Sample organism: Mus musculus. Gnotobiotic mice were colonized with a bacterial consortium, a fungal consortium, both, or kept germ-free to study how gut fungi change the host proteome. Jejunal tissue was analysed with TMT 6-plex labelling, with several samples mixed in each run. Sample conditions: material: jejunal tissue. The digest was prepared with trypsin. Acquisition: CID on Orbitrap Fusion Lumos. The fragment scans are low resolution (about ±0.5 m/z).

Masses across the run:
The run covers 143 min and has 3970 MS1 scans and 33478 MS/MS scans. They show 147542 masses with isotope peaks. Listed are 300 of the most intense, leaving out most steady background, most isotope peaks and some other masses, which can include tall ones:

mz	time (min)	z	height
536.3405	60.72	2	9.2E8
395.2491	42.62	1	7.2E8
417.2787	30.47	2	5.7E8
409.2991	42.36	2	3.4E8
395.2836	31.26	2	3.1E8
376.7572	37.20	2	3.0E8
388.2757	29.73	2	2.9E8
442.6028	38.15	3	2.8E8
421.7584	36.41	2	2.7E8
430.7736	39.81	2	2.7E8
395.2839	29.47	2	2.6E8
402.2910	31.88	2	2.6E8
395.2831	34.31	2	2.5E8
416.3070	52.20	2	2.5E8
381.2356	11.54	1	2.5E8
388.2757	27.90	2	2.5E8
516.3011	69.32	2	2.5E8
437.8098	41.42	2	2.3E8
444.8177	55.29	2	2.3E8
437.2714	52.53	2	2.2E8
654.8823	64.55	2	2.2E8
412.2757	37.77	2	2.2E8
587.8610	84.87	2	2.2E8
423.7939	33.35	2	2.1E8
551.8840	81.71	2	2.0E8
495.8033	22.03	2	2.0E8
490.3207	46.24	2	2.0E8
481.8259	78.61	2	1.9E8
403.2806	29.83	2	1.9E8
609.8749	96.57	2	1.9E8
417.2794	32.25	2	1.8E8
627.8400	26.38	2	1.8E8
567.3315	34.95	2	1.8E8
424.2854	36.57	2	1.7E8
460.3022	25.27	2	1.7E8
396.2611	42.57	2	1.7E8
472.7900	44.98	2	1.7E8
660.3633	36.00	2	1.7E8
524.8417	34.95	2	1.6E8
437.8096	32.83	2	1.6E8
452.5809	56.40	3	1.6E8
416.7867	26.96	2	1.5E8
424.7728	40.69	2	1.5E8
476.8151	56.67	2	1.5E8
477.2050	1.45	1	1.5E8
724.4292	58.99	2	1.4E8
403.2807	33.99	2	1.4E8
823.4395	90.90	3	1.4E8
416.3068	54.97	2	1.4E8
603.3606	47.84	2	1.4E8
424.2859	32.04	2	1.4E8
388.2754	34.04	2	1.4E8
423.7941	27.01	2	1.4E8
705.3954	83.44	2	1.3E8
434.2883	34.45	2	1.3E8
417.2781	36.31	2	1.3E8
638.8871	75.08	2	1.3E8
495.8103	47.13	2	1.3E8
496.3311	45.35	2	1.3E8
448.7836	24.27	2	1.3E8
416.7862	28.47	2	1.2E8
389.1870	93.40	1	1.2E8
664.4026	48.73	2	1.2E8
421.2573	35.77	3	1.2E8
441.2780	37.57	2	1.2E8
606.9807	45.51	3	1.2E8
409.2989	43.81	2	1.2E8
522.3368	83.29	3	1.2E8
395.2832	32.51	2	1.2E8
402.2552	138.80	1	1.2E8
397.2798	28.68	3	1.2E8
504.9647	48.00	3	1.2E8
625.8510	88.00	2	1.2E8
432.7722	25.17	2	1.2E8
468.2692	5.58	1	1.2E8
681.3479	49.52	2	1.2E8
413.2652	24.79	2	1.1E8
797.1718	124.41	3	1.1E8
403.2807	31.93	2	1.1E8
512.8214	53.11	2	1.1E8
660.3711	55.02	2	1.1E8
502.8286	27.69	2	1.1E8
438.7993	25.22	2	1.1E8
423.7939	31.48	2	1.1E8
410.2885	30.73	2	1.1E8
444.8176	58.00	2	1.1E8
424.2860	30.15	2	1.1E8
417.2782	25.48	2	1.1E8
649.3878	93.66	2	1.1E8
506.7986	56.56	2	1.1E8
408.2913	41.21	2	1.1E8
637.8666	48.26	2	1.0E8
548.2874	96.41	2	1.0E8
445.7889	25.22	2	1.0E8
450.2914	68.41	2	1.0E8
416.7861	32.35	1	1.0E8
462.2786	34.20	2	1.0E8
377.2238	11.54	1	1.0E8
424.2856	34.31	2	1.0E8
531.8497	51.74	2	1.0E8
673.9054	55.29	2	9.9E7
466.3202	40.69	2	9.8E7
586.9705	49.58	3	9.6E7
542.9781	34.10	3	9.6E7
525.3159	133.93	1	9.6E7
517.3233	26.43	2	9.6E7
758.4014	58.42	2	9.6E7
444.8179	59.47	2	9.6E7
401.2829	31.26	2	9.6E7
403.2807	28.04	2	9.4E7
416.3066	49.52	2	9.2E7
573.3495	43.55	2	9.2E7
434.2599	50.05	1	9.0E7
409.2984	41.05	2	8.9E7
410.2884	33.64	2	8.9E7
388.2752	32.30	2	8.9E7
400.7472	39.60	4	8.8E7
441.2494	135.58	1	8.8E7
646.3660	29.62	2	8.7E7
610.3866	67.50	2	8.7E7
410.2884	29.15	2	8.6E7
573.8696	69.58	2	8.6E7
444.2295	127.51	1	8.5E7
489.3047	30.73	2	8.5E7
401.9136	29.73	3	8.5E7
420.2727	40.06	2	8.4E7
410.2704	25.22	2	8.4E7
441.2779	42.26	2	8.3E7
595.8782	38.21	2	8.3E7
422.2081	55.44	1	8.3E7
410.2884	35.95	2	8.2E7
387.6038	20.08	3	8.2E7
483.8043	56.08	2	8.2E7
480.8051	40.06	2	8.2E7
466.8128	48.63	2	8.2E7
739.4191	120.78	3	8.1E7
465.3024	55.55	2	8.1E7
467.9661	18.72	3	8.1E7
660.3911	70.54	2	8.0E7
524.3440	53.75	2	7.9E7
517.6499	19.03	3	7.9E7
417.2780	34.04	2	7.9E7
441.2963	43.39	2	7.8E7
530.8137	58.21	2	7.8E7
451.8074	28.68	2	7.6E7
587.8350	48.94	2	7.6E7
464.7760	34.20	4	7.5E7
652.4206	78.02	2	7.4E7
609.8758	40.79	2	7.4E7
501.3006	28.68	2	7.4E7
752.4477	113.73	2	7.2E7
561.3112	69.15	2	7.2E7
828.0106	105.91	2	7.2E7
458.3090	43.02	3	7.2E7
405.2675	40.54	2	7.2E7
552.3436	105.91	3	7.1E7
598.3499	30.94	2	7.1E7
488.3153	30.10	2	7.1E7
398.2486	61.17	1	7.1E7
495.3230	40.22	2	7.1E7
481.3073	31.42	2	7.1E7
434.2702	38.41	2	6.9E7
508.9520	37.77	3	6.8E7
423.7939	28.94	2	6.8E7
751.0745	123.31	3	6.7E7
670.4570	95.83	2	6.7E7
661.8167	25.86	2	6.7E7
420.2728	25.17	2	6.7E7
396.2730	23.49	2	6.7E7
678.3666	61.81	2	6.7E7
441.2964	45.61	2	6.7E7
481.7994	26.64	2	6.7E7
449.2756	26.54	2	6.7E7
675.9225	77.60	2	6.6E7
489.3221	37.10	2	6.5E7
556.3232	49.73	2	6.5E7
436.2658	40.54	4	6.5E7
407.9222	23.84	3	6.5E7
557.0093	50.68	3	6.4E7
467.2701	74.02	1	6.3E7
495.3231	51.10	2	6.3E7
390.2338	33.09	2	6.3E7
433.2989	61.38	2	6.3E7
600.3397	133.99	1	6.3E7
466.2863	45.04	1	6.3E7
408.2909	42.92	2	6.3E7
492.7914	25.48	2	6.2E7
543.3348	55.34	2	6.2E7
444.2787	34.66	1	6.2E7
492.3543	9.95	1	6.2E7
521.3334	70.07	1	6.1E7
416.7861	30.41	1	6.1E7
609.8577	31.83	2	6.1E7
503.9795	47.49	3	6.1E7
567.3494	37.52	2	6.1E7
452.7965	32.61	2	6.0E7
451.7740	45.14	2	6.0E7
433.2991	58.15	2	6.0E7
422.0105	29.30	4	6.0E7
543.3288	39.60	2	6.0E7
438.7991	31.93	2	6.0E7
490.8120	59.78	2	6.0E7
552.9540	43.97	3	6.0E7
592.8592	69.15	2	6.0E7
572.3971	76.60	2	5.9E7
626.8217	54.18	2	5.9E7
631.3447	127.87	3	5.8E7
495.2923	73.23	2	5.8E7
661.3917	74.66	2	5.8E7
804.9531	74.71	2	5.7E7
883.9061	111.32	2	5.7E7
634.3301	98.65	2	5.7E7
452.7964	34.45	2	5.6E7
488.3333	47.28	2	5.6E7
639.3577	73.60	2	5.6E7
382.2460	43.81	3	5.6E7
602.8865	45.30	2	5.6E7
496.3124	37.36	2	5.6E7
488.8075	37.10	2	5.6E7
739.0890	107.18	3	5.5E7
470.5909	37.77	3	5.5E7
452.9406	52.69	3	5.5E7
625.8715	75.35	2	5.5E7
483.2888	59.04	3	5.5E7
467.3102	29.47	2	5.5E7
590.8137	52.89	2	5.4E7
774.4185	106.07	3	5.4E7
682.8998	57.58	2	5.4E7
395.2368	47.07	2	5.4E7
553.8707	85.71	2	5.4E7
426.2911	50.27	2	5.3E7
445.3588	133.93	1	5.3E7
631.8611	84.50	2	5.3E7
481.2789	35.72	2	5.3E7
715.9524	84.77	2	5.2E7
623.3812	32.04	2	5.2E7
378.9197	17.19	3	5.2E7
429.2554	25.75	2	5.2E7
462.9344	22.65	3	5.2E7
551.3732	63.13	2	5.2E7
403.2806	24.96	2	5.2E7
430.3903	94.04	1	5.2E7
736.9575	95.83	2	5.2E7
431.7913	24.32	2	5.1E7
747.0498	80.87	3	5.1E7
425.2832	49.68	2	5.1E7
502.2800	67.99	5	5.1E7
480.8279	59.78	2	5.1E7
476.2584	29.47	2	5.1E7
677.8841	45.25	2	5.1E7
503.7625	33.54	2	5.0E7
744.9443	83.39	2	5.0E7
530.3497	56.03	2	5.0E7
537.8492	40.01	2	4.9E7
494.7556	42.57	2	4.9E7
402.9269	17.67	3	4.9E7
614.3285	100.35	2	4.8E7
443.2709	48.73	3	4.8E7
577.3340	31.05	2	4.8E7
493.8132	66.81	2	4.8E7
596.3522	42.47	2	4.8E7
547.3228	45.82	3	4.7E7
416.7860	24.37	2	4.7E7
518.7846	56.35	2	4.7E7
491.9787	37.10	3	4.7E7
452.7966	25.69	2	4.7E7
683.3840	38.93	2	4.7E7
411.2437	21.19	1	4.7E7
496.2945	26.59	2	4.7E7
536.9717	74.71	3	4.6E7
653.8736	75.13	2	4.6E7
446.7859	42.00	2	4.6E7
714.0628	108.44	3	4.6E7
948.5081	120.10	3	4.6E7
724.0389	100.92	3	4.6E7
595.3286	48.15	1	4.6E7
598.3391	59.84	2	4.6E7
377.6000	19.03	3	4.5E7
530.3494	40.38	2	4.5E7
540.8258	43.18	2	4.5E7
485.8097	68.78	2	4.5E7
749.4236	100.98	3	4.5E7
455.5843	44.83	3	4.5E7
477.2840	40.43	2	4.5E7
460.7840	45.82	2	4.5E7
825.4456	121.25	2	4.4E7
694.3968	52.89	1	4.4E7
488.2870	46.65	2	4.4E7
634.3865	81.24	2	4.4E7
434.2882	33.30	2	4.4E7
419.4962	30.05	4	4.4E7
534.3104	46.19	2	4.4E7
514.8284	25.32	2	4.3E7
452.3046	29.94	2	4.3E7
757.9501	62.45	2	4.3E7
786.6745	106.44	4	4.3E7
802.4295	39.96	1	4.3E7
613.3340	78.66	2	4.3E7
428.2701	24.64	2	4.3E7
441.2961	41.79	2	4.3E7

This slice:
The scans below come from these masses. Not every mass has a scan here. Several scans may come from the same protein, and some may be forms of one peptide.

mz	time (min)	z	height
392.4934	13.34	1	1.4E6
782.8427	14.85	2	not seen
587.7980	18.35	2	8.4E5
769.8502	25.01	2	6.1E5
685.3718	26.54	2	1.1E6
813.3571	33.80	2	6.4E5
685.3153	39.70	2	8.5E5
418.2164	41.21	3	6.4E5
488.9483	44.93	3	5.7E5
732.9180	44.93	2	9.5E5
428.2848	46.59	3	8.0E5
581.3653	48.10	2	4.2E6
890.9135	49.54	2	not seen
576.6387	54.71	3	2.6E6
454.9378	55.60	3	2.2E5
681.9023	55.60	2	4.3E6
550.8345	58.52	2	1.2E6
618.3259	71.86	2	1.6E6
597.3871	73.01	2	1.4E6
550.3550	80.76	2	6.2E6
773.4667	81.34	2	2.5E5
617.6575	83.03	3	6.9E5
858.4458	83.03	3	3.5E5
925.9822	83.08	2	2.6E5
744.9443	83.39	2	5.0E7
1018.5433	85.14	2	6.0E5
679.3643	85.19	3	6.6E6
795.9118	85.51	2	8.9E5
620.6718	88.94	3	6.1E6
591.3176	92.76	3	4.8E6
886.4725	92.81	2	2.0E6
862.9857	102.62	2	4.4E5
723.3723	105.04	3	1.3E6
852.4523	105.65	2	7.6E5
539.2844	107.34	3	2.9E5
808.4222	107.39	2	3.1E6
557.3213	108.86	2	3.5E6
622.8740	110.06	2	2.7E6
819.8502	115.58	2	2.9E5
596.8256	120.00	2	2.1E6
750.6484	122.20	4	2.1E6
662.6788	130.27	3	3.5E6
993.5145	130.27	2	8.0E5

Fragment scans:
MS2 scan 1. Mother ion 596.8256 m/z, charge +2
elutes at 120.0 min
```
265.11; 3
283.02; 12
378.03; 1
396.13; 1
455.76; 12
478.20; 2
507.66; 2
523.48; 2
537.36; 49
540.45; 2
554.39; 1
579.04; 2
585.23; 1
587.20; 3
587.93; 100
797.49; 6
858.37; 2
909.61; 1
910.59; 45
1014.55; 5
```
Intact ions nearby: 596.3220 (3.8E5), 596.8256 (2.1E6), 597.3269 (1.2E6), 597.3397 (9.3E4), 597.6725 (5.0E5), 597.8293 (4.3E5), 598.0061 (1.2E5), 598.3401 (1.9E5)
Matched peaks:
265.11	y2-H2O
283.02	y2
540.45	b2
587.93	precursor-H2O++
797.49	b5
910.59	b6
Likeliest peptide: (tmt)-YFSGLIYT, probability 0.80
Protein: Myosin-11 (Myh11, O08638), if the peptide is right

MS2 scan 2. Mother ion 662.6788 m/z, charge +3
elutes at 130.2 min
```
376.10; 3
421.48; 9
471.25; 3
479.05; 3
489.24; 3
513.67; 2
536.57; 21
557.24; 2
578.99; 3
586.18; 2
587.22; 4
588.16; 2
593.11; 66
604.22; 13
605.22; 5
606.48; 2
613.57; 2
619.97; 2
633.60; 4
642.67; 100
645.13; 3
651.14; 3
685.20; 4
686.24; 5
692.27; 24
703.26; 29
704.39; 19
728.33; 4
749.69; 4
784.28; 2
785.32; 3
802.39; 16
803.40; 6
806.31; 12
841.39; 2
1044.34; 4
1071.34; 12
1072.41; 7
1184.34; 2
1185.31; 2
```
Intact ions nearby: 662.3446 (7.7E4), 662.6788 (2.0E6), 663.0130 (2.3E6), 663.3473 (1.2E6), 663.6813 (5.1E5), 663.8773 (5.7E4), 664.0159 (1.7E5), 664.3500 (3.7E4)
Matched peaks:
376.10	y3
421.48	b5++
471.25	b2
489.24	y4
536.57	b7++
586.18	y5-H2O
587.22	y5-NH3
588.16	y5-NH3 isotope
593.11	b8++
604.22	y5
605.22	y5 isotope
642.67	b9++
686.24	y6-NH3
692.27	b10++
703.26	y6
728.33	b4
785.32	y7-NH3
802.39	y7
803.40	y7 isotope
806.31	b12++
841.39	b5
1071.34	b7
1072.41	b7 isotope
Likeliest peptide: (tmt)-LQQELDDLVVDLDNQ, probability 0.99
Protein: Myosin-11 (Myh11, O08638)

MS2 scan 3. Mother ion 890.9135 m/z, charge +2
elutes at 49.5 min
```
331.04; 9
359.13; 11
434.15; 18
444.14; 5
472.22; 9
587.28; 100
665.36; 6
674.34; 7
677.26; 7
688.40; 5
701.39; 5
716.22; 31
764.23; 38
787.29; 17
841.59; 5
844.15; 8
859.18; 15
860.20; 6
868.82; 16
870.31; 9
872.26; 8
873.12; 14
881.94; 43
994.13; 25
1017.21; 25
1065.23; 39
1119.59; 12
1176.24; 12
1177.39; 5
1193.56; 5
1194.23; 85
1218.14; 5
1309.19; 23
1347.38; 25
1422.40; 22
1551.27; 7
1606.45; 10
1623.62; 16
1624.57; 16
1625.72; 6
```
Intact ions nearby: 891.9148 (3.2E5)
Matched peaks:
331.04	a1
359.13	b1
434.15	y4
444.14	a2
472.22	b2
587.28	b3
677.26	y6
688.40	a4
716.22	b4
764.23	y7
787.29	b5
870.31	b6-H2O
881.94	precursor-H2O++
994.13	y9
1017.21	b7
1065.23	y10
1176.24	y11-H2O
1194.23	y11
1218.14	b9
1309.19	y12
1347.38	b10
1422.40	y13
1606.45	b13
Likeliest peptide: (tmt)-ELDEATESNEAMGR, probability 0.99
Protein: Myosin-11 (Myh11, O08638)

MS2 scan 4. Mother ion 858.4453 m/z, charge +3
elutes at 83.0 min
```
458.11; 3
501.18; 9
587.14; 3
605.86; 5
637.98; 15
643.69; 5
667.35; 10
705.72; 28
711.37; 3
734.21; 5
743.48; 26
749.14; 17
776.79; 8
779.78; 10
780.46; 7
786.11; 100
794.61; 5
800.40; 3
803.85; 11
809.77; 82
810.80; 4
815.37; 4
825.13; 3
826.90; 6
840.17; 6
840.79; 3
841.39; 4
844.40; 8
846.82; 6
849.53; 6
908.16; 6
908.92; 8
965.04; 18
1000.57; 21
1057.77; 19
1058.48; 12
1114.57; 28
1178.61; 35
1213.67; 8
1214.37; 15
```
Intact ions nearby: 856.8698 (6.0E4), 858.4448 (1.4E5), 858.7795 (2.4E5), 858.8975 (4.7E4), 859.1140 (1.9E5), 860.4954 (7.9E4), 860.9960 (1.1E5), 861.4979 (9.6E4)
Matched peaks:
501.18	b5++
705.72	b15+++
711.37	b9++
779.78	b10++
786.11	b17+++
809.77	b18+++
908.92	b12++
965.04	b13++
1000.57	b14++
1058.48	b15++
1114.57	b16++
1178.61	b17++
1214.37	b18++
Likeliest peptide: (tmt)-K(tmt)LEGDASDFHEQIADLQAQ, probability 0.99
Protein: Myosin-11 (Myh11, O08638)

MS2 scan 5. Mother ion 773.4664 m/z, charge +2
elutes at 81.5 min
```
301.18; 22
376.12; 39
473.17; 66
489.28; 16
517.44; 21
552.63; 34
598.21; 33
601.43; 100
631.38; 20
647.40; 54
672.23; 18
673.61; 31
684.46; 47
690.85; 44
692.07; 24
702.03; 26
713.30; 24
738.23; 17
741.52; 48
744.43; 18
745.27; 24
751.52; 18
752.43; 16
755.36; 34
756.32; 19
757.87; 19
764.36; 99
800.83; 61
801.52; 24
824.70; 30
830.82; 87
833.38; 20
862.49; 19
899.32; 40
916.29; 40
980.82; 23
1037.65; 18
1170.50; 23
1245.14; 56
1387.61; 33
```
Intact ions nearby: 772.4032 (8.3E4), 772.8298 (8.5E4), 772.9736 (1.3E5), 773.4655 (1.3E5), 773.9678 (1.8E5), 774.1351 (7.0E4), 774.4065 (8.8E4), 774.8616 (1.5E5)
Matched peaks:
376.12	y1
489.28	y2
647.40	y4
713.30	b4
744.43	y5-H2O
745.27	y5-NH3
764.36	precursor-H2O++
833.38	y6
899.32	b6
1170.50	b9
Likeliest peptide: (tmt)-LELQADSAIK(tmt), probability 0.45
Protein: Myosin-11 (Myh11, O08638), if the peptide is right

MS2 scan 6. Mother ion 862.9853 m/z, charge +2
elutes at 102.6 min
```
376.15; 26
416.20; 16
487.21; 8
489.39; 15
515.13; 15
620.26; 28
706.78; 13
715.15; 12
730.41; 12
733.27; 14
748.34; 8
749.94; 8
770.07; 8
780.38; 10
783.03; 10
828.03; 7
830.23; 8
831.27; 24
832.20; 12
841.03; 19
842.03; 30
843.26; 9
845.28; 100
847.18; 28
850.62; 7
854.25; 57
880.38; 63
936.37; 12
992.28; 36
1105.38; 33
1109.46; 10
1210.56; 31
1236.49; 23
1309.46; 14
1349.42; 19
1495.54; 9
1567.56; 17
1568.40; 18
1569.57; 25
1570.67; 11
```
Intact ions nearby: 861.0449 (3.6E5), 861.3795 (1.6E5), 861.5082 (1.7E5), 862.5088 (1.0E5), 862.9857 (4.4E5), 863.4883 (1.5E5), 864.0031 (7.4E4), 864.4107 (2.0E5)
Matched peaks:
376.15	y1
416.20	b2
487.21	a3
489.39	y6-H2O++ or y2
515.13	b3
620.26	y3
733.27	y4
845.28	b6
854.25	precursor-H2O++
880.38	y5
992.28	b7
1105.38	b8
1109.46	y7
1210.56	y8
1236.49	b9
1309.46	y9
1349.42	b10
Likeliest peptide: (tmt)-GEVTNDFIMLK(tmt), probability 0.99
Protein: Large ribosomal subunit protein uL3 (Rpl3, P27659)

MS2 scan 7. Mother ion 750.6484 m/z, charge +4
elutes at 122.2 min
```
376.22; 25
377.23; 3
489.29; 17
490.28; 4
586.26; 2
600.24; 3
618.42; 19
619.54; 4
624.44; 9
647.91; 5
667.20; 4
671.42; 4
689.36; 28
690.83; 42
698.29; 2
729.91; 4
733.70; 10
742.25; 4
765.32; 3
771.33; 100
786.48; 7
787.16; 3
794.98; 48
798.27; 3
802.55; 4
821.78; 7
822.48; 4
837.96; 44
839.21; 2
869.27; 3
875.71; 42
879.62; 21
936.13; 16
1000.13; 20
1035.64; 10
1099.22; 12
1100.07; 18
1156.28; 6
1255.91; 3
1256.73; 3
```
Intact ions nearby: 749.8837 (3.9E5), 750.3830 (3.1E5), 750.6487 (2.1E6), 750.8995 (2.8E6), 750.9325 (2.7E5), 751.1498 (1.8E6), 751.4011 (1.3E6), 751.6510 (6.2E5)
Matched peaks:
376.22	y1
377.23	y1 isotope
489.29	y2
490.28	y2 isotope
618.42	y3
619.54	y3 isotope
671.42	y4-H2O
689.36	y4
729.91	b11++
733.70	y17+++
771.33	y12++
821.78	b13++
879.62	b14++
936.13	b15++
1000.13	b16++
1035.64	b17++
1099.22	b18++ or y17++
1156.28	b19++
Likeliest peptide: (tmt)-LEGDASDFHEQIADLQAQIAELK(tmt), probability 0.99
Protein: Myosin-11 (Myh11, O08638)

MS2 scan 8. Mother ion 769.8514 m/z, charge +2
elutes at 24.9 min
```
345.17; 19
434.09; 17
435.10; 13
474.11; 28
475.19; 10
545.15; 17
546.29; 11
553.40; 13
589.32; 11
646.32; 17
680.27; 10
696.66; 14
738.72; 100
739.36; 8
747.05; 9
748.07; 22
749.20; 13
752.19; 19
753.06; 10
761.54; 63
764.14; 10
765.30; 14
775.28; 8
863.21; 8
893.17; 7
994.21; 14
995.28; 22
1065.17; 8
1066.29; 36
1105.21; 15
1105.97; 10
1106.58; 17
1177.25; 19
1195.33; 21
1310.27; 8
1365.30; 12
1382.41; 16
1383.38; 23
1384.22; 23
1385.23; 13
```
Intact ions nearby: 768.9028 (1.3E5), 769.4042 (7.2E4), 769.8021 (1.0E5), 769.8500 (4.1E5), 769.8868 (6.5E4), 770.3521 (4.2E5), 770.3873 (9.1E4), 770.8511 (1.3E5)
Against scan 3, this peptide measures about 242.12 Da lighter. Recurring here: that scan's y4, y7, y9 and y10. Moved by the same mass: that scan's b3 to 345.17 (b1 here), b4 to 474.11 (b2 here), b5 to 545.15 (b3 here), b7 to 775.28 (b5 here), b10 to 1105.21 (b8 here).
Matched peaks:
345.17	b1
434.09	y4
474.11	b2
475.19	b2 isotope
545.15	b3
646.32	b4
761.54	precursor-NH3++
764.14	y7
775.28	b5
893.17	y8
994.21	y9
1065.17	y10
1105.21	b8
Likeliest peptide: (tmt)-DEATESNEAMGR, probability 0.99
Protein: Myosin-11 (Myh11, O08638)

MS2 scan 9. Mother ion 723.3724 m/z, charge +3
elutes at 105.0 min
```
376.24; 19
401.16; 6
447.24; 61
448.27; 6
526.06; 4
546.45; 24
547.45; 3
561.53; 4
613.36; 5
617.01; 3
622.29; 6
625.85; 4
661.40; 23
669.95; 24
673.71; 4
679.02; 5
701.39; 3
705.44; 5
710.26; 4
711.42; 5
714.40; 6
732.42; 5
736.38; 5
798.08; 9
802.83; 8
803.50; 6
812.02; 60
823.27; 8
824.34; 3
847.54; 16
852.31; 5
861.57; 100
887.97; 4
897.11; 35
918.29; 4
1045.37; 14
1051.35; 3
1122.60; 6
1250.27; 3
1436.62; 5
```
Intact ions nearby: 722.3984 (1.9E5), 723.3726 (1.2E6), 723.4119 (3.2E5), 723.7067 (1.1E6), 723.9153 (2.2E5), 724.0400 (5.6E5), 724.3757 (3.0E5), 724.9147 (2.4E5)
Matched peaks:
376.24	y1
447.24	y2
448.27	y2 isotope
546.45	y3
547.45	y3 isotope
622.29	b3
625.85	b9++
661.40	b10++
714.40	y4-H2O
732.42	y4
736.38	b4
802.83	b12-H2O++
812.02	b12++
823.27	b5
824.34	b5 isotope
847.54	y5
852.31	b13-H2O++
861.57	b13++
887.97	b14-H2O++
897.11	b14++
1051.35	b7
1122.60	b8
1436.62	b11
Likeliest peptide: (tmt)-NFMNSPMAQADWVAK(tmt), probability 0.99
Protein: Myosin-11 (Myh11, O08638)

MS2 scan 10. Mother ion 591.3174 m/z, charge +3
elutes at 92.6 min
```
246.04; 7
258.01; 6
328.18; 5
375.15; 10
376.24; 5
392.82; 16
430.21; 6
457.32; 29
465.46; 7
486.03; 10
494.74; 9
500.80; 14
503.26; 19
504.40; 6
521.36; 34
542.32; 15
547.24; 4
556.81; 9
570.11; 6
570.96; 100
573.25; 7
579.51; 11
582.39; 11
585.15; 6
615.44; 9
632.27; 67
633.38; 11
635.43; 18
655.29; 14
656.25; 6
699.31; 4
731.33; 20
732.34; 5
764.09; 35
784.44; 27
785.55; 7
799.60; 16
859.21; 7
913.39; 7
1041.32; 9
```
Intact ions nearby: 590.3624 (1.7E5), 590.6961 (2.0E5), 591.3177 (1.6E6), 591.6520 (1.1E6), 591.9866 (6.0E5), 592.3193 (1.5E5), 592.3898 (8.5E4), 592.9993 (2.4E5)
Matched peaks:
246.04	y2
328.18	b4++
375.15	y3
392.82	b5++
430.21	y7++
457.32	b6++
494.74	y8++
503.26	y4
504.40	y4 isotope
521.36	b7++
542.32	b3
570.96	b8++
632.27	y5
633.38	y5 isotope
635.43	b9++
655.29	b4
656.25	b4 isotope
699.31	b10++
731.33	y6
732.34	y6 isotope
764.09	b11++
784.44	b5
785.55	b5 isotope
799.60	b12++
913.39	b6
Likeliest peptide: (tmt)-IAQLEEQVEQEAR, probability 0.99
Protein: Myosin-11 (Myh11, O08638)

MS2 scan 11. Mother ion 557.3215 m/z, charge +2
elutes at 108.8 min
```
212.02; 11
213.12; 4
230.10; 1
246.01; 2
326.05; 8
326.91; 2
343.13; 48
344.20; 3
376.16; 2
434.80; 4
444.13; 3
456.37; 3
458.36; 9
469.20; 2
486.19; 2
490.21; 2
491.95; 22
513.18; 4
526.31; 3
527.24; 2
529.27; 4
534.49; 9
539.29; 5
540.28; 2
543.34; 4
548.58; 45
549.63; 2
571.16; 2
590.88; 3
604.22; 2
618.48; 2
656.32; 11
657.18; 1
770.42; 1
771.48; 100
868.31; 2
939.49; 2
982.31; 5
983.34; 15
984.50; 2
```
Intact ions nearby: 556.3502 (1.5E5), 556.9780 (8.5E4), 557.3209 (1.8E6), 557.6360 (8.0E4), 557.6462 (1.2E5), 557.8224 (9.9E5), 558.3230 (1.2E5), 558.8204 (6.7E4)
Matched peaks:
326.05	y3-NH3
343.13	y3
458.36	y4
543.34	b3
548.58	precursor-H2O++
656.32	b4
657.18	b4 isotope
771.48	b5
868.31	b6
982.31	b7
Likeliest peptide: (tmt)-ALELDPNL, probability 0.99
Protein: Myosin-11 (Myh11, O08638) (or a close relative)

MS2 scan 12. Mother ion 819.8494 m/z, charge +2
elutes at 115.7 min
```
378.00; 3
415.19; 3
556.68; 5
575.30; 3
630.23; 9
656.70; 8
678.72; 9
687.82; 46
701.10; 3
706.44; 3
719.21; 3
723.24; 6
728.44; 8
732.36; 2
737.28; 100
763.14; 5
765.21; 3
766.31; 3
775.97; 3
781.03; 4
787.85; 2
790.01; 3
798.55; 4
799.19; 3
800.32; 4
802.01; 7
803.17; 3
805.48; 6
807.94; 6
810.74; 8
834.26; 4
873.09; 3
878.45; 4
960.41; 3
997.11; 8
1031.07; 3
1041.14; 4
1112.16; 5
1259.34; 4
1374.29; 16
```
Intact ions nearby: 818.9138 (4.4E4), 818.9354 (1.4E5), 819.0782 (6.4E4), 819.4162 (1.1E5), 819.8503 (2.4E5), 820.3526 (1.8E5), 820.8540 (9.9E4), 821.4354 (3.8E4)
Matched peaks:
415.19	b2
575.30	b3
701.10	b5-H2O
719.21	b5
810.74	precursor-H2O++
834.26	b6
997.11	b7
1112.16	b8
1259.34	b9
1374.29	b10
Likeliest peptide: (tmt)-NAC(cam)GSDYDFDVF, probability 0.90
Protein: NADH dehydrogenase [ubiquinone] flavoprotein 1, mitochondrial (Ndufv1, Q91YT0)

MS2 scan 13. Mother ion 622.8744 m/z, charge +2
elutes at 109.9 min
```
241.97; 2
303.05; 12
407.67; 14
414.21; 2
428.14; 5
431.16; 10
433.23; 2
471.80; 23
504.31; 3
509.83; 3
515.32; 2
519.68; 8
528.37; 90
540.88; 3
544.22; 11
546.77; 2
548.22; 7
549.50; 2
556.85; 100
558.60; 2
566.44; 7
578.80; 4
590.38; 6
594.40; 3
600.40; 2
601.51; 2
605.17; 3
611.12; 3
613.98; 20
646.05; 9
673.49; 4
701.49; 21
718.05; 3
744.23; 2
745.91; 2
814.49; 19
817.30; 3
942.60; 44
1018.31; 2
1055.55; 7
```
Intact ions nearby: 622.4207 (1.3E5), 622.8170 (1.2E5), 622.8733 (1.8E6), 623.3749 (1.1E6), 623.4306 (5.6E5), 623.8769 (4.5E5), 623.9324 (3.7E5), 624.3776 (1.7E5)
Matched peaks:
303.05	y3
414.21	y4-NH3
428.14	b2
431.16	y4
515.32	b3
544.22	y5
613.98	precursor-H2O++
701.49	b5
814.49	b6
817.30	y8
942.60	b7
1055.55	b8
Likeliest peptide: (tmt)-VVSSVLQLGN, probability 0.99
Protein: Myosin-11 (Myh11, O08638)

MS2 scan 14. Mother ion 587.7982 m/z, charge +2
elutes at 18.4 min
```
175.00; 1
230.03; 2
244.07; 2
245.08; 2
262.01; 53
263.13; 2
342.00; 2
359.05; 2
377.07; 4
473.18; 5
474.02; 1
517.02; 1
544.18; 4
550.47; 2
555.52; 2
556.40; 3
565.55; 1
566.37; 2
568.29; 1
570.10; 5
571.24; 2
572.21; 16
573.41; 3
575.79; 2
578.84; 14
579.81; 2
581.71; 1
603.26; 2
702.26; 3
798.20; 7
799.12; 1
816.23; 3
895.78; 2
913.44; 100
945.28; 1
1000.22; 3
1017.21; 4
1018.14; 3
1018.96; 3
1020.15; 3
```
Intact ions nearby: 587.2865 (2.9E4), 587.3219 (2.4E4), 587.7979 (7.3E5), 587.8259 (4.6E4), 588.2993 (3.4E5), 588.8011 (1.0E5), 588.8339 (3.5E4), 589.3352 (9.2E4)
Matched peaks:
175.00	y1
262.01	y2
377.07	y3
473.18	b2
474.02	b2 isotope
544.18	a3
572.21	b3
573.41	b3 isotope
578.84	precursor-H2O++
603.26	y5
702.26	y6
816.23	y7
913.44	b6
1000.22	b7
Likeliest peptide: (tmt)-ENVPEDSR, probability 0.99
Protein: Adapter Sh3bgrl (Sh3bgrl, Q9JJU8)

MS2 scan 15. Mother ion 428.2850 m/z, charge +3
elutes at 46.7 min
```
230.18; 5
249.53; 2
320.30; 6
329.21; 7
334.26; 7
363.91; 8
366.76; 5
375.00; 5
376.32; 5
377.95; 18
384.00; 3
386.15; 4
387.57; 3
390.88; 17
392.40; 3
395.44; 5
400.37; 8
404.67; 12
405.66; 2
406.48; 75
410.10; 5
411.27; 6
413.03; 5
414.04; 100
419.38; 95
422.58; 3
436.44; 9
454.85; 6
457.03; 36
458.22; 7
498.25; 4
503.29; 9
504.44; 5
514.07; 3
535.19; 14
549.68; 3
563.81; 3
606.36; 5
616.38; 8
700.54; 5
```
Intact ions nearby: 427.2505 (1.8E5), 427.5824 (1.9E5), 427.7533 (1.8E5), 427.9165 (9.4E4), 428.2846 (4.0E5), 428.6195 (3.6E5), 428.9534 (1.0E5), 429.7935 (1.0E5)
Matched peaks:
334.26	b4++
390.88	b5++
404.67	y7-H2O++
414.04	y7++
454.85	b6++
457.03	b2
458.22	b2 isotope
503.29	y4
616.38	y5
Likeliest peptide: VK(tmt)PLLQVTR, probability 0.90
Protein: Myosin-11 (Myh11, O08638) (or a close relative)

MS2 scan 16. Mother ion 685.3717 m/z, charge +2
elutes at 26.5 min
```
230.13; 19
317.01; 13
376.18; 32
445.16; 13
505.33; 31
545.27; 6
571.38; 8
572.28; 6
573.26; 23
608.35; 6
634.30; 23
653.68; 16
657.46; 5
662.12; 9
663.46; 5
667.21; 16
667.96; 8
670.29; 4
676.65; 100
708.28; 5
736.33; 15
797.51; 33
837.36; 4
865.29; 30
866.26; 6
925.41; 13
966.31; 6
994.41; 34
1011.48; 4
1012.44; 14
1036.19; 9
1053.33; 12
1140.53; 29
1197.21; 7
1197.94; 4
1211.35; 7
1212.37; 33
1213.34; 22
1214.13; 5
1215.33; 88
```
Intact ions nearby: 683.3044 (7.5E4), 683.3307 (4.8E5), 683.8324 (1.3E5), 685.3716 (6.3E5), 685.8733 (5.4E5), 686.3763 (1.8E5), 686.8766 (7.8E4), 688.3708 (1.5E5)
Matched peaks:
317.01	b1
376.18	y1
445.16	b2
505.33	y2
545.27	a3
573.26	b3
634.30	y3
676.65	precursor-H2O++
708.28	a4
736.33	b4
797.51	y4
837.36	a5
865.29	b5
866.26	b5 isotope
925.41	y5
966.31	a6
994.41	b6
1053.33	y6
Likeliest peptide: (tmt)-SQQYEEK(tmt), probability 0.99
Protein: Myosin-11 (Myh11, O08638)

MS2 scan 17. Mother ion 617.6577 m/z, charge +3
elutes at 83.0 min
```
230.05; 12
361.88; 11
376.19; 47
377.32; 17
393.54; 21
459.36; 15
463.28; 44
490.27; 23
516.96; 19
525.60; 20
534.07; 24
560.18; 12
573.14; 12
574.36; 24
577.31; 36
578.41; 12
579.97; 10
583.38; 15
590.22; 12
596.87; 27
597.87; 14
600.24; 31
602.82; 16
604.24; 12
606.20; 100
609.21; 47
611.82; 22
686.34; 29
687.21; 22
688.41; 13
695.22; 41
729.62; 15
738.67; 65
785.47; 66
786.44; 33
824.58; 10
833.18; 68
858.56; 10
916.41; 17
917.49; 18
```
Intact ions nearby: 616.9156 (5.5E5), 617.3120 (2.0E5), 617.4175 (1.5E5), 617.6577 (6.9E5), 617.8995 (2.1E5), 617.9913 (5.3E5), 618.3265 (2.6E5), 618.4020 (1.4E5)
Matched peaks:
376.19	y1
377.32	y1 isotope
463.28	y2
534.07	y7++
577.31	y3
578.41	y3 isotope
583.38	y8++
611.82	precursor-H2O+++
686.34	b4
695.22	b10++
738.67	b11++
785.47	b5
786.44	b5 isotope
916.41	b6
Likeliest peptide: (tmt)-DDILVMDDQNSK(tmt), probability 0.99
Protein: Myosin-11 (Myh11, O08638)

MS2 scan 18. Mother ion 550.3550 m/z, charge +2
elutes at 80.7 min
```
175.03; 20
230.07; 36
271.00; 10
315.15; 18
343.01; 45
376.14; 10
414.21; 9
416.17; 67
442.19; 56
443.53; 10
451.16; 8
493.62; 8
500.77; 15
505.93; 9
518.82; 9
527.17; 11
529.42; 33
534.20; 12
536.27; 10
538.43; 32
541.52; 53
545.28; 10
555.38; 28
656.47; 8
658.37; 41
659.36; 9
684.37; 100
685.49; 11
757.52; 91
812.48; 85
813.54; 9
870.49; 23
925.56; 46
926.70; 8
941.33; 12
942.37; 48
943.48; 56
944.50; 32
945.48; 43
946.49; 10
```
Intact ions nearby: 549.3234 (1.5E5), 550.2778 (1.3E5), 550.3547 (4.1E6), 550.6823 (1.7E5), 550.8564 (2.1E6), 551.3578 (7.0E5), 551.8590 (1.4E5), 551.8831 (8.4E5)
Matched peaks:
175.03	y1
315.15	a1
414.21	a2
416.17	y3
442.19	b2
527.17	y4-H2O or a3
541.52	precursor-H2O++
545.28	y4
555.38	b3
656.47	a4
658.37	y5
659.36	y5 isotope
684.37	b4
685.49	b4 isotope
757.52	y6
812.48	b5
813.54	b5 isotope
925.56	b6
926.70	b6 isotope
Likeliest peptide: (tmt)-LVLEQLR, probability 0.99
Protein: Myosin-11 (Myh11, O08638)

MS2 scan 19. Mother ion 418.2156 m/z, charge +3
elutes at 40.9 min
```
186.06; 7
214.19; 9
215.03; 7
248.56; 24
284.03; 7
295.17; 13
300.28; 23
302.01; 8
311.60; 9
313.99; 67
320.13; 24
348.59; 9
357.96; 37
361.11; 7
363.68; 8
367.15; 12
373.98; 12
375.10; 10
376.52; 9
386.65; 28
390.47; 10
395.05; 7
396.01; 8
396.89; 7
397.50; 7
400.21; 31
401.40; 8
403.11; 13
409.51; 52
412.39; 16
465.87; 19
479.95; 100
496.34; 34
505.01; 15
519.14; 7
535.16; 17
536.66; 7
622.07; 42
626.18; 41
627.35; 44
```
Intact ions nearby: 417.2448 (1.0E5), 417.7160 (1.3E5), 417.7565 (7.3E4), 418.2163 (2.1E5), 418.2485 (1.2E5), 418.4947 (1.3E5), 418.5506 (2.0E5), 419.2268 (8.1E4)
Matched peaks:
248.56	b2++
295.17	y2
313.99	y5++
357.96	b7+++
367.15	b1
412.39	precursor-H2O+++
479.95	b6++
496.34	b2
626.18	y5
627.35	b3
Likeliest peptide: (tmt)-HEMPPHIY, probability 0.90
Protein: Myosin-11 (Myh11, O08638) (or a close relative)

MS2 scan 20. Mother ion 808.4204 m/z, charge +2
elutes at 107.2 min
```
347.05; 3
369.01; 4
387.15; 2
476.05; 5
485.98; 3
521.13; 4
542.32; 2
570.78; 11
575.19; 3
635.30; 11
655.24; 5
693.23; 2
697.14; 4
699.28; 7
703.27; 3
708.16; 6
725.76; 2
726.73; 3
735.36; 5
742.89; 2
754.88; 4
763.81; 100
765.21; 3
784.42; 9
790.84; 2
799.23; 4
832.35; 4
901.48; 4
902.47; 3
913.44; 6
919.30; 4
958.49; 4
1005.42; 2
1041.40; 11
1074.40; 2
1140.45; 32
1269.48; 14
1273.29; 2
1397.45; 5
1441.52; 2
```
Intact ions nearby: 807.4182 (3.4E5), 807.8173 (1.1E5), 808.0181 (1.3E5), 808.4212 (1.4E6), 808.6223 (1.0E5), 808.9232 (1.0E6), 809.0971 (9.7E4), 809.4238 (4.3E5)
Relative to scan 10, the neutral mass is about 156.10 Da lighter. Shared peaks include scan 10's b3, b4, b5 and b6. Shifted by that mass: scan 10's y4 to 347.05 (y3 here), y5 to 476.05 (y4 here), y6 to 575.19 (y5 here).
Matched peaks:
347.05	y3
476.05	y4
542.32	b3
575.19	y5
655.24	b4
703.27	y6
784.42	b5
799.23	precursor-H2O++
832.35	y7
913.44	b6
1041.40	b7
1074.40	y9
1140.45	b8
1269.48	b9
1397.45	b10
Likeliest peptide: (tmt)-IAQLEEQVEQEA, probability 0.99
Protein: Myosin-11 (Myh11, O08638)

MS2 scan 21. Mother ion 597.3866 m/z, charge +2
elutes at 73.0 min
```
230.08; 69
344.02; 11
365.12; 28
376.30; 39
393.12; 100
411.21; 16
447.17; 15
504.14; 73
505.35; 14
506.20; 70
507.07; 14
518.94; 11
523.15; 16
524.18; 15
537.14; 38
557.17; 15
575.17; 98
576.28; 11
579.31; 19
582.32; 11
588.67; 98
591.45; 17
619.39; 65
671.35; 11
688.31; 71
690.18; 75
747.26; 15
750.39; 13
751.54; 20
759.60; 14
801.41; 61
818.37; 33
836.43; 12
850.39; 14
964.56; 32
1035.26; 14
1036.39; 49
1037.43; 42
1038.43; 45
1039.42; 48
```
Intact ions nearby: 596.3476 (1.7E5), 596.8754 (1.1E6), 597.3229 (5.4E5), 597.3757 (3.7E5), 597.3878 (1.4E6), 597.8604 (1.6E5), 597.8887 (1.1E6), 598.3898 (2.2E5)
Matched peaks:
365.12	a1
376.30	y1
393.12	b1
447.17	y2
504.14	y3
506.20	b2
507.07	b2 isotope
575.17	y4
576.28	y4 isotope
619.39	b3
671.35	y5-NH3
688.31	y5
690.18	b4
747.26	b5
801.41	y6
818.37	b6
Likeliest peptide: (tmt)-YLLAGAK(tmt), probability 0.99
Protein: Myosin-11 (Myh11, O08638)

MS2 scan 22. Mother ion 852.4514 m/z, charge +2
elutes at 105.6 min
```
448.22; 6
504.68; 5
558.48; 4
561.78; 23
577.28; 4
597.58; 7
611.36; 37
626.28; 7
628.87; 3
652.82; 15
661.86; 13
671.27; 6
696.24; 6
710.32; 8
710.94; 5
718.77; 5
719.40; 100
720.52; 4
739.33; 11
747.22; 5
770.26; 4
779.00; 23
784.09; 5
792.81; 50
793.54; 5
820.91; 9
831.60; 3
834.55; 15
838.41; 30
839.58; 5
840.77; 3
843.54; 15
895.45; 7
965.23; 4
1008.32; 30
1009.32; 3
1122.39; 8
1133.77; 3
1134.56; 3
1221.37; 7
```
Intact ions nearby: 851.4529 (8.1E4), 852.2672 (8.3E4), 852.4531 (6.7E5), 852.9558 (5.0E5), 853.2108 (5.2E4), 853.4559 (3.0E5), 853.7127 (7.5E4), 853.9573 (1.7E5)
Matched peaks:
561.78	b8++
611.36	b9++
626.28	b3
652.82	b10-H2O++
661.86	b10++
696.24	y6
710.32	b11-H2O++
719.40	b11++
739.33	b4
792.81	b12++
838.41	b5
839.58	b5 isotope
843.54	precursor-H2O++
895.45	b6
Likeliest peptide: (tmt)-VC(cam)HLVGINVTDFT, probability 0.99
Protein: Myosin-11 (Myh11, O08638)

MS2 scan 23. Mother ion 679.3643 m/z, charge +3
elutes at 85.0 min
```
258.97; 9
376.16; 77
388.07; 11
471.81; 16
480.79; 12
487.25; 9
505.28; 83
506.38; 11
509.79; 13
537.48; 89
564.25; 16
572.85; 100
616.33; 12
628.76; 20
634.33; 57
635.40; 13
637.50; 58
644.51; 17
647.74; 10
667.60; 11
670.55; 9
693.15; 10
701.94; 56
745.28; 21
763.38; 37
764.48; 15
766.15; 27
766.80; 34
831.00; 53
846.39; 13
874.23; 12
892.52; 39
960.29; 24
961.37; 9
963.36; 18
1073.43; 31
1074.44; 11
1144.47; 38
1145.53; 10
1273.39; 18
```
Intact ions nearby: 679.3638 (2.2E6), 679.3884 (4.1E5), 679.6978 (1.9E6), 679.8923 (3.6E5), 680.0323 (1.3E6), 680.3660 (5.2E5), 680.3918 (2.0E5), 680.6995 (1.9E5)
Matched peaks:
376.16	y1
388.07	a2
471.81	b7-H2O++
480.79	b7++
487.25	y2-H2O
505.28	y2
506.38	y2 isotope
537.48	b8++
572.85	b9++
616.33	y3-H2O or a4
634.33	y3
635.40	y3 isotope
637.50	b10++
644.51	b4
701.94	b11++
745.28	b5
763.38	y4
764.48	y4 isotope
766.80	b12++
831.00	b13++
846.39	b6
874.23	y5-H2O
892.52	y5
960.29	b7
961.37	b7 isotope
963.36	y6
1073.43	b8
1074.44	b8 isotope
1144.47	b9
1145.53	b9 isotope
Likeliest peptide: (tmt)-VSDLTTNLAEEEEK(tmt), probability 0.99
Protein: Myosin-11 (Myh11, O08638)

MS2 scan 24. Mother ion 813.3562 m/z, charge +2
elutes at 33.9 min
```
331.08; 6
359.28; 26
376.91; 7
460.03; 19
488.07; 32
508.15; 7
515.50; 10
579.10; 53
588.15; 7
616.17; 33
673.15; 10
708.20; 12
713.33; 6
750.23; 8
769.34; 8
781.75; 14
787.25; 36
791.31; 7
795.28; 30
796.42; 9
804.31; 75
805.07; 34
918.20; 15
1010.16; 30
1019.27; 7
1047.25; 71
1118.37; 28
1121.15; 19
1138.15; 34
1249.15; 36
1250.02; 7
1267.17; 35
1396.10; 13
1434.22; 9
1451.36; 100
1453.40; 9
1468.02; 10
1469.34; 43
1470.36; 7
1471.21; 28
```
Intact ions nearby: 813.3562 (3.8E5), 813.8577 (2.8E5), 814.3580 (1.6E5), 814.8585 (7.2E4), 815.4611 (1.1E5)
Matched peaks:
331.08	a1
359.28	b1
376.91	y3
460.03	a2
488.07	b2
508.15	y4
579.10	y5
588.15	a3
616.17	b3
673.15	b4
708.20	y6
769.34	b5-H2O
787.25	b5
804.31	precursor-H2O++
918.20	b6
1010.16	y9
1019.27	a7
1047.25	b7
1118.37	b8
1121.15	y10-NH3
1138.15	y10
1249.15	b9
1250.02	b9 isotope
1267.17	y11
1434.22	b11-NH3
1451.36	b11
Likeliest peptide: (tmt)-EEQGNMEAMSDR, probability 0.99
Protein: Myosin-11 (Myh11, O08638)

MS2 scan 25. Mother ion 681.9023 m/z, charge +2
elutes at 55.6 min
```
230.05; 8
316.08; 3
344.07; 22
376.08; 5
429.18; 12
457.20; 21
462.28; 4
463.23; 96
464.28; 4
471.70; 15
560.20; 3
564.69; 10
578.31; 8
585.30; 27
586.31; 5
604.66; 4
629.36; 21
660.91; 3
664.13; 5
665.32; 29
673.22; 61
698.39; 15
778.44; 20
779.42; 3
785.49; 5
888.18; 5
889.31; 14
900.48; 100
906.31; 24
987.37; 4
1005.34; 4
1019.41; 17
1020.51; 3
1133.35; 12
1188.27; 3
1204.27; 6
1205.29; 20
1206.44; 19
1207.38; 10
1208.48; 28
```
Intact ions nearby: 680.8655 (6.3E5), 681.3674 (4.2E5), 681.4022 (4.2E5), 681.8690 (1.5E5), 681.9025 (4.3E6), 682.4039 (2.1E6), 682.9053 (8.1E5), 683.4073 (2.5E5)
Matched peaks:
316.08	a1
344.07	b1
376.08	y1
429.18	a2
457.20	b2
463.23	y2
464.28	y2 isotope
560.20	y3-H2O
578.31	y3
585.30	b3
586.31	b3 isotope
665.32	y4
673.22	precursor-H2O++
698.39	b4
778.44	y5
779.42	y5 isotope
785.49	b5
900.48	b6
906.31	y6
987.37	b7
1019.41	y7
1020.51	y7 isotope
Likeliest peptide: (tmt)-NIQLSDSK(tmt), probability 0.99
Protein: Myosin-11 (Myh11, O08638)

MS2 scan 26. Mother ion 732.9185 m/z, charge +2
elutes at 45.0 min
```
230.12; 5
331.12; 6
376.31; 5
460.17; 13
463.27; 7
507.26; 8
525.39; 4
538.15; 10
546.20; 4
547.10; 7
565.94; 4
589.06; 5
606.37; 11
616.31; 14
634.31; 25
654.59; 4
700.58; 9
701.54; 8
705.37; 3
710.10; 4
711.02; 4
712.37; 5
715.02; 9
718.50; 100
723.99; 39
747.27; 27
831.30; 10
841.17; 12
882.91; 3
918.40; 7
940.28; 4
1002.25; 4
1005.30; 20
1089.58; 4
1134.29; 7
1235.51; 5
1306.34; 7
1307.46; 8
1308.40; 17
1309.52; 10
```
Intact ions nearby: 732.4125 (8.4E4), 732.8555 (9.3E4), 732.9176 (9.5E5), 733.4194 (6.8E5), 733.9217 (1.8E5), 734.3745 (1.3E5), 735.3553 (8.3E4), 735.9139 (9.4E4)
Matched peaks:
331.12	b1
376.31	y1
460.17	b2
463.27	y2
547.10	b3
606.37	a4
616.31	b4-H2O
634.31	b4
718.50	y5
723.99	precursor-H2O++
747.27	b5
831.30	y6
918.40	y7
1002.25	b8
1005.30	y8
1089.58	b9
Likeliest peptide: (tmt)-TESSLPSASK(tmt), probability 0.99
Protein: Myosin-11 (Myh11, O08638)

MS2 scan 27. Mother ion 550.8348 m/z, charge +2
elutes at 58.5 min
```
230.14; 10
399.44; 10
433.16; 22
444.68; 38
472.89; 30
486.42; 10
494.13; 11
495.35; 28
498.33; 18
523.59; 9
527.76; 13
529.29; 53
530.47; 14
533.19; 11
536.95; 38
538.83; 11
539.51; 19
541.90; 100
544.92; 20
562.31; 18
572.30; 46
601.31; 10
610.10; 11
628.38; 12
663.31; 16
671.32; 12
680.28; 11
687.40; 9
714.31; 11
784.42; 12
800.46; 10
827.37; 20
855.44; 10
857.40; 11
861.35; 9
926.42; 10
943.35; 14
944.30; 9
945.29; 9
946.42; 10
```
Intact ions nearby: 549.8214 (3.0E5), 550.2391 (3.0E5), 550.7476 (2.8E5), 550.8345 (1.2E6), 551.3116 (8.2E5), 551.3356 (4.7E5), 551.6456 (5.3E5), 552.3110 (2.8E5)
Matched peaks:
529.29	b3
530.47	b3 isotope
541.90	precursor-H2O++
572.30	y6
671.32	b5
687.40	y7
784.42	b6
800.46	y8
855.44	b7
926.42	b8
Likeliest peptide: (tmt)-AIDAALAAR, probability 0.95
Protein: Delta-1-pyrroline-5-carboxylate dehydrogenase, mitochondrial (Aldh4a1, Q8CHT0)

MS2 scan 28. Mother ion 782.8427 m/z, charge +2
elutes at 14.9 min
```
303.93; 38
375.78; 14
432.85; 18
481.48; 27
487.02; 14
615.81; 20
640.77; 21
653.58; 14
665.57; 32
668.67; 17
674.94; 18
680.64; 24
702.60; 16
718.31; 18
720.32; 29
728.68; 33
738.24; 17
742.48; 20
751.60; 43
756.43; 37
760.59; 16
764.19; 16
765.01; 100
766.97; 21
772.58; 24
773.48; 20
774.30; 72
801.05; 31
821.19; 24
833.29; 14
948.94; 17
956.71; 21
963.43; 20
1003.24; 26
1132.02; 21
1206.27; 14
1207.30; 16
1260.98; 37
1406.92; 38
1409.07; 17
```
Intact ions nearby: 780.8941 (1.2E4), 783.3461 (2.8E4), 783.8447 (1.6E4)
Matched peaks:
303.93	y2
432.85	y3
487.02	b2
948.94	y7
1003.24	b6
1132.02	b7
1207.30	y9
Likeliest peptide: (tmt)-QEEEEEEEER, probability 0.95
Protein: Chromogranin-A (Chga, P26339)

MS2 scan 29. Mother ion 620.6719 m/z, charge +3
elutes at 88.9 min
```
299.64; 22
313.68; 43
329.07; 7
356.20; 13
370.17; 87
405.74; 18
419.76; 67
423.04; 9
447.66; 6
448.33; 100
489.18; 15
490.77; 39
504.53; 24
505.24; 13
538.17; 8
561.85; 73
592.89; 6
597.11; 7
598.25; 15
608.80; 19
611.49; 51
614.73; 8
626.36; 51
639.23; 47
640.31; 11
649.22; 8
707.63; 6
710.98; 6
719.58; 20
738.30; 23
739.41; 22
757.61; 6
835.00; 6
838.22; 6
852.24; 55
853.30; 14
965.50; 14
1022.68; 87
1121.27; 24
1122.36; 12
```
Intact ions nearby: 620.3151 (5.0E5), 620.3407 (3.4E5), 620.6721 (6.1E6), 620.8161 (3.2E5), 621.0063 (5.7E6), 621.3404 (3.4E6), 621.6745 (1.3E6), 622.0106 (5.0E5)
Compared with scan 22, the neutral mass is about 156.11 Da heavier. Recurring here: scan 22's b3, b5, b9++ and b11++. Shifted by that mass: that scan's y6 to 852.24 (y7 here).
Matched peaks:
313.68	b3++
329.07	b1
370.17	b4++
419.76	b5++
423.04	y3
448.33	b6++
489.18	b2
504.53	b7++
538.17	y4
598.25	a3
608.80	y11-H2O++
611.49	b9++
614.73	precursor-H2O+++
626.36	b3
639.23	y5
640.31	y5 isotope
719.58	b11++
738.30	y6
838.22	b5
852.24	y7
853.30	y7 isotope
965.50	y8
1022.68	y9
Likeliest peptide: (tmt)-VC(cam)HLVGINVTDFTR, probability 0.99
Protein: Myosin-11 (Myh11, O08638)

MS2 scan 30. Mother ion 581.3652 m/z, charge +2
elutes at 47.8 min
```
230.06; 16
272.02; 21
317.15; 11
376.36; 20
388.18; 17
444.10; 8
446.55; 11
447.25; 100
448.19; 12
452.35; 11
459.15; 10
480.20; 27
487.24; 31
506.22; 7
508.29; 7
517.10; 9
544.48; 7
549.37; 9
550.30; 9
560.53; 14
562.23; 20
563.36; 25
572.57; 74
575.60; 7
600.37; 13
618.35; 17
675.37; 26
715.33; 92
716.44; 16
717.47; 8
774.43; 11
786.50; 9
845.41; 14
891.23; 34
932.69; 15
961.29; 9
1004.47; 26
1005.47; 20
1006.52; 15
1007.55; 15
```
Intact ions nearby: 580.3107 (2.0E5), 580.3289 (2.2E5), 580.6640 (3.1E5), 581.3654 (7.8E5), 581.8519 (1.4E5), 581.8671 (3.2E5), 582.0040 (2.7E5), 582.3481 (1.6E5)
Matched peaks:
317.15	b1
376.36	y1
388.18	b2
447.25	y2
448.19	y2 isotope
459.15	a3
487.24	b3
562.23	y3
572.57	precursor-H2O++
600.37	b4
675.37	y4
715.33	b5
716.44	b5 isotope
774.43	y5
786.50	b6
845.41	y6
Likeliest peptide: (tmt)-SAVIDAK(tmt), probability 0.99
Protein: Delta-1-pyrroline-5-carboxylate dehydrogenase, mitochondrial (Aldh4a1, Q8CHT0)

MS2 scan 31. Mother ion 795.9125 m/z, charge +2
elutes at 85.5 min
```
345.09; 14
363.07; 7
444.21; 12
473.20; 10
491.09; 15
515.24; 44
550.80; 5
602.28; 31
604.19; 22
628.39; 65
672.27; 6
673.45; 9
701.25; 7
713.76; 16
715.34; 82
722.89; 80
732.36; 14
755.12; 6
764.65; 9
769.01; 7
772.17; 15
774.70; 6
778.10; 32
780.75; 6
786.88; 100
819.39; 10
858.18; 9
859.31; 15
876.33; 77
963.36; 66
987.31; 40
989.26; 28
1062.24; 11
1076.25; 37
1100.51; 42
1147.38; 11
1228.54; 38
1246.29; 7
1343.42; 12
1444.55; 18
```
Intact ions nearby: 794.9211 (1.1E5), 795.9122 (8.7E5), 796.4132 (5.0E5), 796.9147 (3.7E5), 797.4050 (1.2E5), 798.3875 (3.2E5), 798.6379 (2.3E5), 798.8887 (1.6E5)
Matched peaks:
345.09	b1
363.07	y3
444.21	b2
473.20	y4-H2O
491.09	y4
515.24	b3
602.28	b4
604.19	y5
715.34	b5
732.36	y6
772.17	b6
786.88	precursor-H2O++
819.39	y7
858.18	y8-H2O
859.31	b7
876.33	y8
987.31	b8
989.26	y9
1076.25	y10
1100.51	b9
1147.38	y11
1228.54	b10
1246.29	y12
1343.42	b11
1444.55	b12
Likeliest peptide: (tmt)-DVASLGSQLQDTQ, probability 0.99
Protein: Myosin-11 (Myh11, O08638)

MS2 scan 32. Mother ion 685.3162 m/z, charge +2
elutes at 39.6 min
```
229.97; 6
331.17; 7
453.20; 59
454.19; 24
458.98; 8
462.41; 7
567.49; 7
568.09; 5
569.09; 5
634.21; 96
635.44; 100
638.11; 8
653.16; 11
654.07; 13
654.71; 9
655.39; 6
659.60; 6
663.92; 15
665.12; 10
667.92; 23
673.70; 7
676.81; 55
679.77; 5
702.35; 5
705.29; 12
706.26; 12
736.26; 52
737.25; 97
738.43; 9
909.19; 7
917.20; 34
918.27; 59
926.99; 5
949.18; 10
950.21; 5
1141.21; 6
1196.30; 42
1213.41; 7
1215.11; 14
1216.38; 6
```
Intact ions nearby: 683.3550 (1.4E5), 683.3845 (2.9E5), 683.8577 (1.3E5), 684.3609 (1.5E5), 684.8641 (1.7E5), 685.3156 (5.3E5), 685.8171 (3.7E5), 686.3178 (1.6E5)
Matched peaks:
331.17	b1
453.20	y3
454.19	y3 isotope
568.09	y4
634.21	b4
705.29	b5
736.26	y6
Likeliest peptide: (tmt)-TMGDAPDYDR, probability 0.99
Protein: Glutathione S-transferase Mu 2 (Gstm2, P15626) (or a close relative)

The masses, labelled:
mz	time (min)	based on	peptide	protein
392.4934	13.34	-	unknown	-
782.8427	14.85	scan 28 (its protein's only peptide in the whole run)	(tmt)-QEEEEEEEER	Chga (rests on one peptide)
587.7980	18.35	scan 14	(tmt)-ENVPEDSR	Sh3bgrl
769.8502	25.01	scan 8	(tmt)-DEATESNEAMGR	Myh11
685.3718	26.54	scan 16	(tmt)-SQQYEEK(tmt)	Myh11
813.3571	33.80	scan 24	(tmt)-EEQGNMEAMSDR	Myh11
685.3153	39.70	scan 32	(tmt)-TMGDAPDYDR	Gstm2 (or a close relative)
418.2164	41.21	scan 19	(tmt)-HEMPPHIY	Myh11 (or a close relative)
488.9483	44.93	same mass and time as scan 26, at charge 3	(tmt)-TESSLPSASK(tmt)	Myh11
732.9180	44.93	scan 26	(tmt)-TESSLPSASK(tmt)	Myh11
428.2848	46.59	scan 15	VK(tmt)PLLQVTR	Myh11 (or a close relative)
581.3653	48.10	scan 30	(tmt)-SAVIDAK(tmt)	Aldh4a1
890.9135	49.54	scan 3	(tmt)-ELDEATESNEAMGR	Myh11
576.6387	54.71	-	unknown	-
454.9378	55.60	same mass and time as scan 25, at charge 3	(tmt)-NIQLSDSK(tmt)	Myh11
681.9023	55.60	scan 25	(tmt)-NIQLSDSK(tmt)	Myh11
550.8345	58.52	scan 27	(tmt)-AIDAALAAR	Aldh4a1
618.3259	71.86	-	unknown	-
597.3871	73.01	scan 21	(tmt)-YLLAGAK(tmt)	Myh11
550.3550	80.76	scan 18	(tmt)-LVLEQLR	Myh11
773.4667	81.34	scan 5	(tmt)-LELQADSAIK(tmt) (only a guess)	Myh11, if the peptide is right
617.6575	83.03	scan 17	(tmt)-DDILVMDDQNSK(tmt)	Myh11
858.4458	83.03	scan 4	(tmt)-K(tmt)LEGDASDFHEQIADLQAQ	Myh11
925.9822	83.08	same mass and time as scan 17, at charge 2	(tmt)-DDILVMDDQNSK(tmt)	Myh11
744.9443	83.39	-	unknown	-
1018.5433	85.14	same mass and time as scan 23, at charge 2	(tmt)-VSDLTTNLAEEEEK(tmt)	Myh11
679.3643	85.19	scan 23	(tmt)-VSDLTTNLAEEEEK(tmt)	Myh11
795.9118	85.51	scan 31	(tmt)-DVASLGSQLQDTQ	Myh11
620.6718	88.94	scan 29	(tmt)-VC(cam)HLVGINVTDFTR	Myh11
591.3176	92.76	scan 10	(tmt)-IAQLEEQVEQEAR	Myh11
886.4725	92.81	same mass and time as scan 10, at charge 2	(tmt)-IAQLEEQVEQEAR	Myh11
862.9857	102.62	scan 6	(tmt)-GEVTNDFIMLK(tmt)	Rpl3
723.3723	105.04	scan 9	(tmt)-NFMNSPMAQADWVAK(tmt)	Myh11
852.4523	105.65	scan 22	(tmt)-VC(cam)HLVGINVTDFT	Myh11
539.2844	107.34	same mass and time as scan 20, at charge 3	(tmt)-IAQLEEQVEQEA	Myh11
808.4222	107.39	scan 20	(tmt)-IAQLEEQVEQEA	Myh11
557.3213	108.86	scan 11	(tmt)-ALELDPNL	Myh11 (or a close relative)
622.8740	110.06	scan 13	(tmt)-VVSSVLQLGN	Myh11
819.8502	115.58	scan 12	(tmt)-NAC(cam)GSDYDFDVF	Ndufv1
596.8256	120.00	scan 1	(tmt)-YFSGLIYT (uncertain)	Myh11, if the peptide is right
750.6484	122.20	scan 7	(tmt)-LEGDASDFHEQIADLQAQIAELK(tmt)	Myh11
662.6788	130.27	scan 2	(tmt)-LQQELDDLVVDLDNQ	Myh11
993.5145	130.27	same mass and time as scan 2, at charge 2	(tmt)-LQQELDDLVVDLDNQ	Myh11

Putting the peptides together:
- Scans 2, 3, 4, 7, 8, 9, 10, 11, 13, 15, 16, 17, 18, 19, 20, 21, 22, 23, 24, 25, 26, 29 and 31: 23 peptides of Myosin-11 (Myh11, O08638). These scans cover residues 19-33, 148-155, 286-292, 349-358, 381-394, 635-644, 694-700, 753-760, 841-849, 985-996, 1008-1021, 1059-1082, 1309-1321, 1370-1377, 1405-1411, 1425-1439, 1747-1758, 1823-1835 and 1906-1919 of its 1972 residues. 3 of the peptides could also come from a close relative. Scans 1 and 5 may belong here too.
- Scans 27 and 30: 2 peptides of Delta-1-pyrroline-5-carboxylate dehydrogenase, mitochondrial (Aldh4a1, Q8CHT0). These scans cover residues 104-112 and 388-394 of its 562 residues.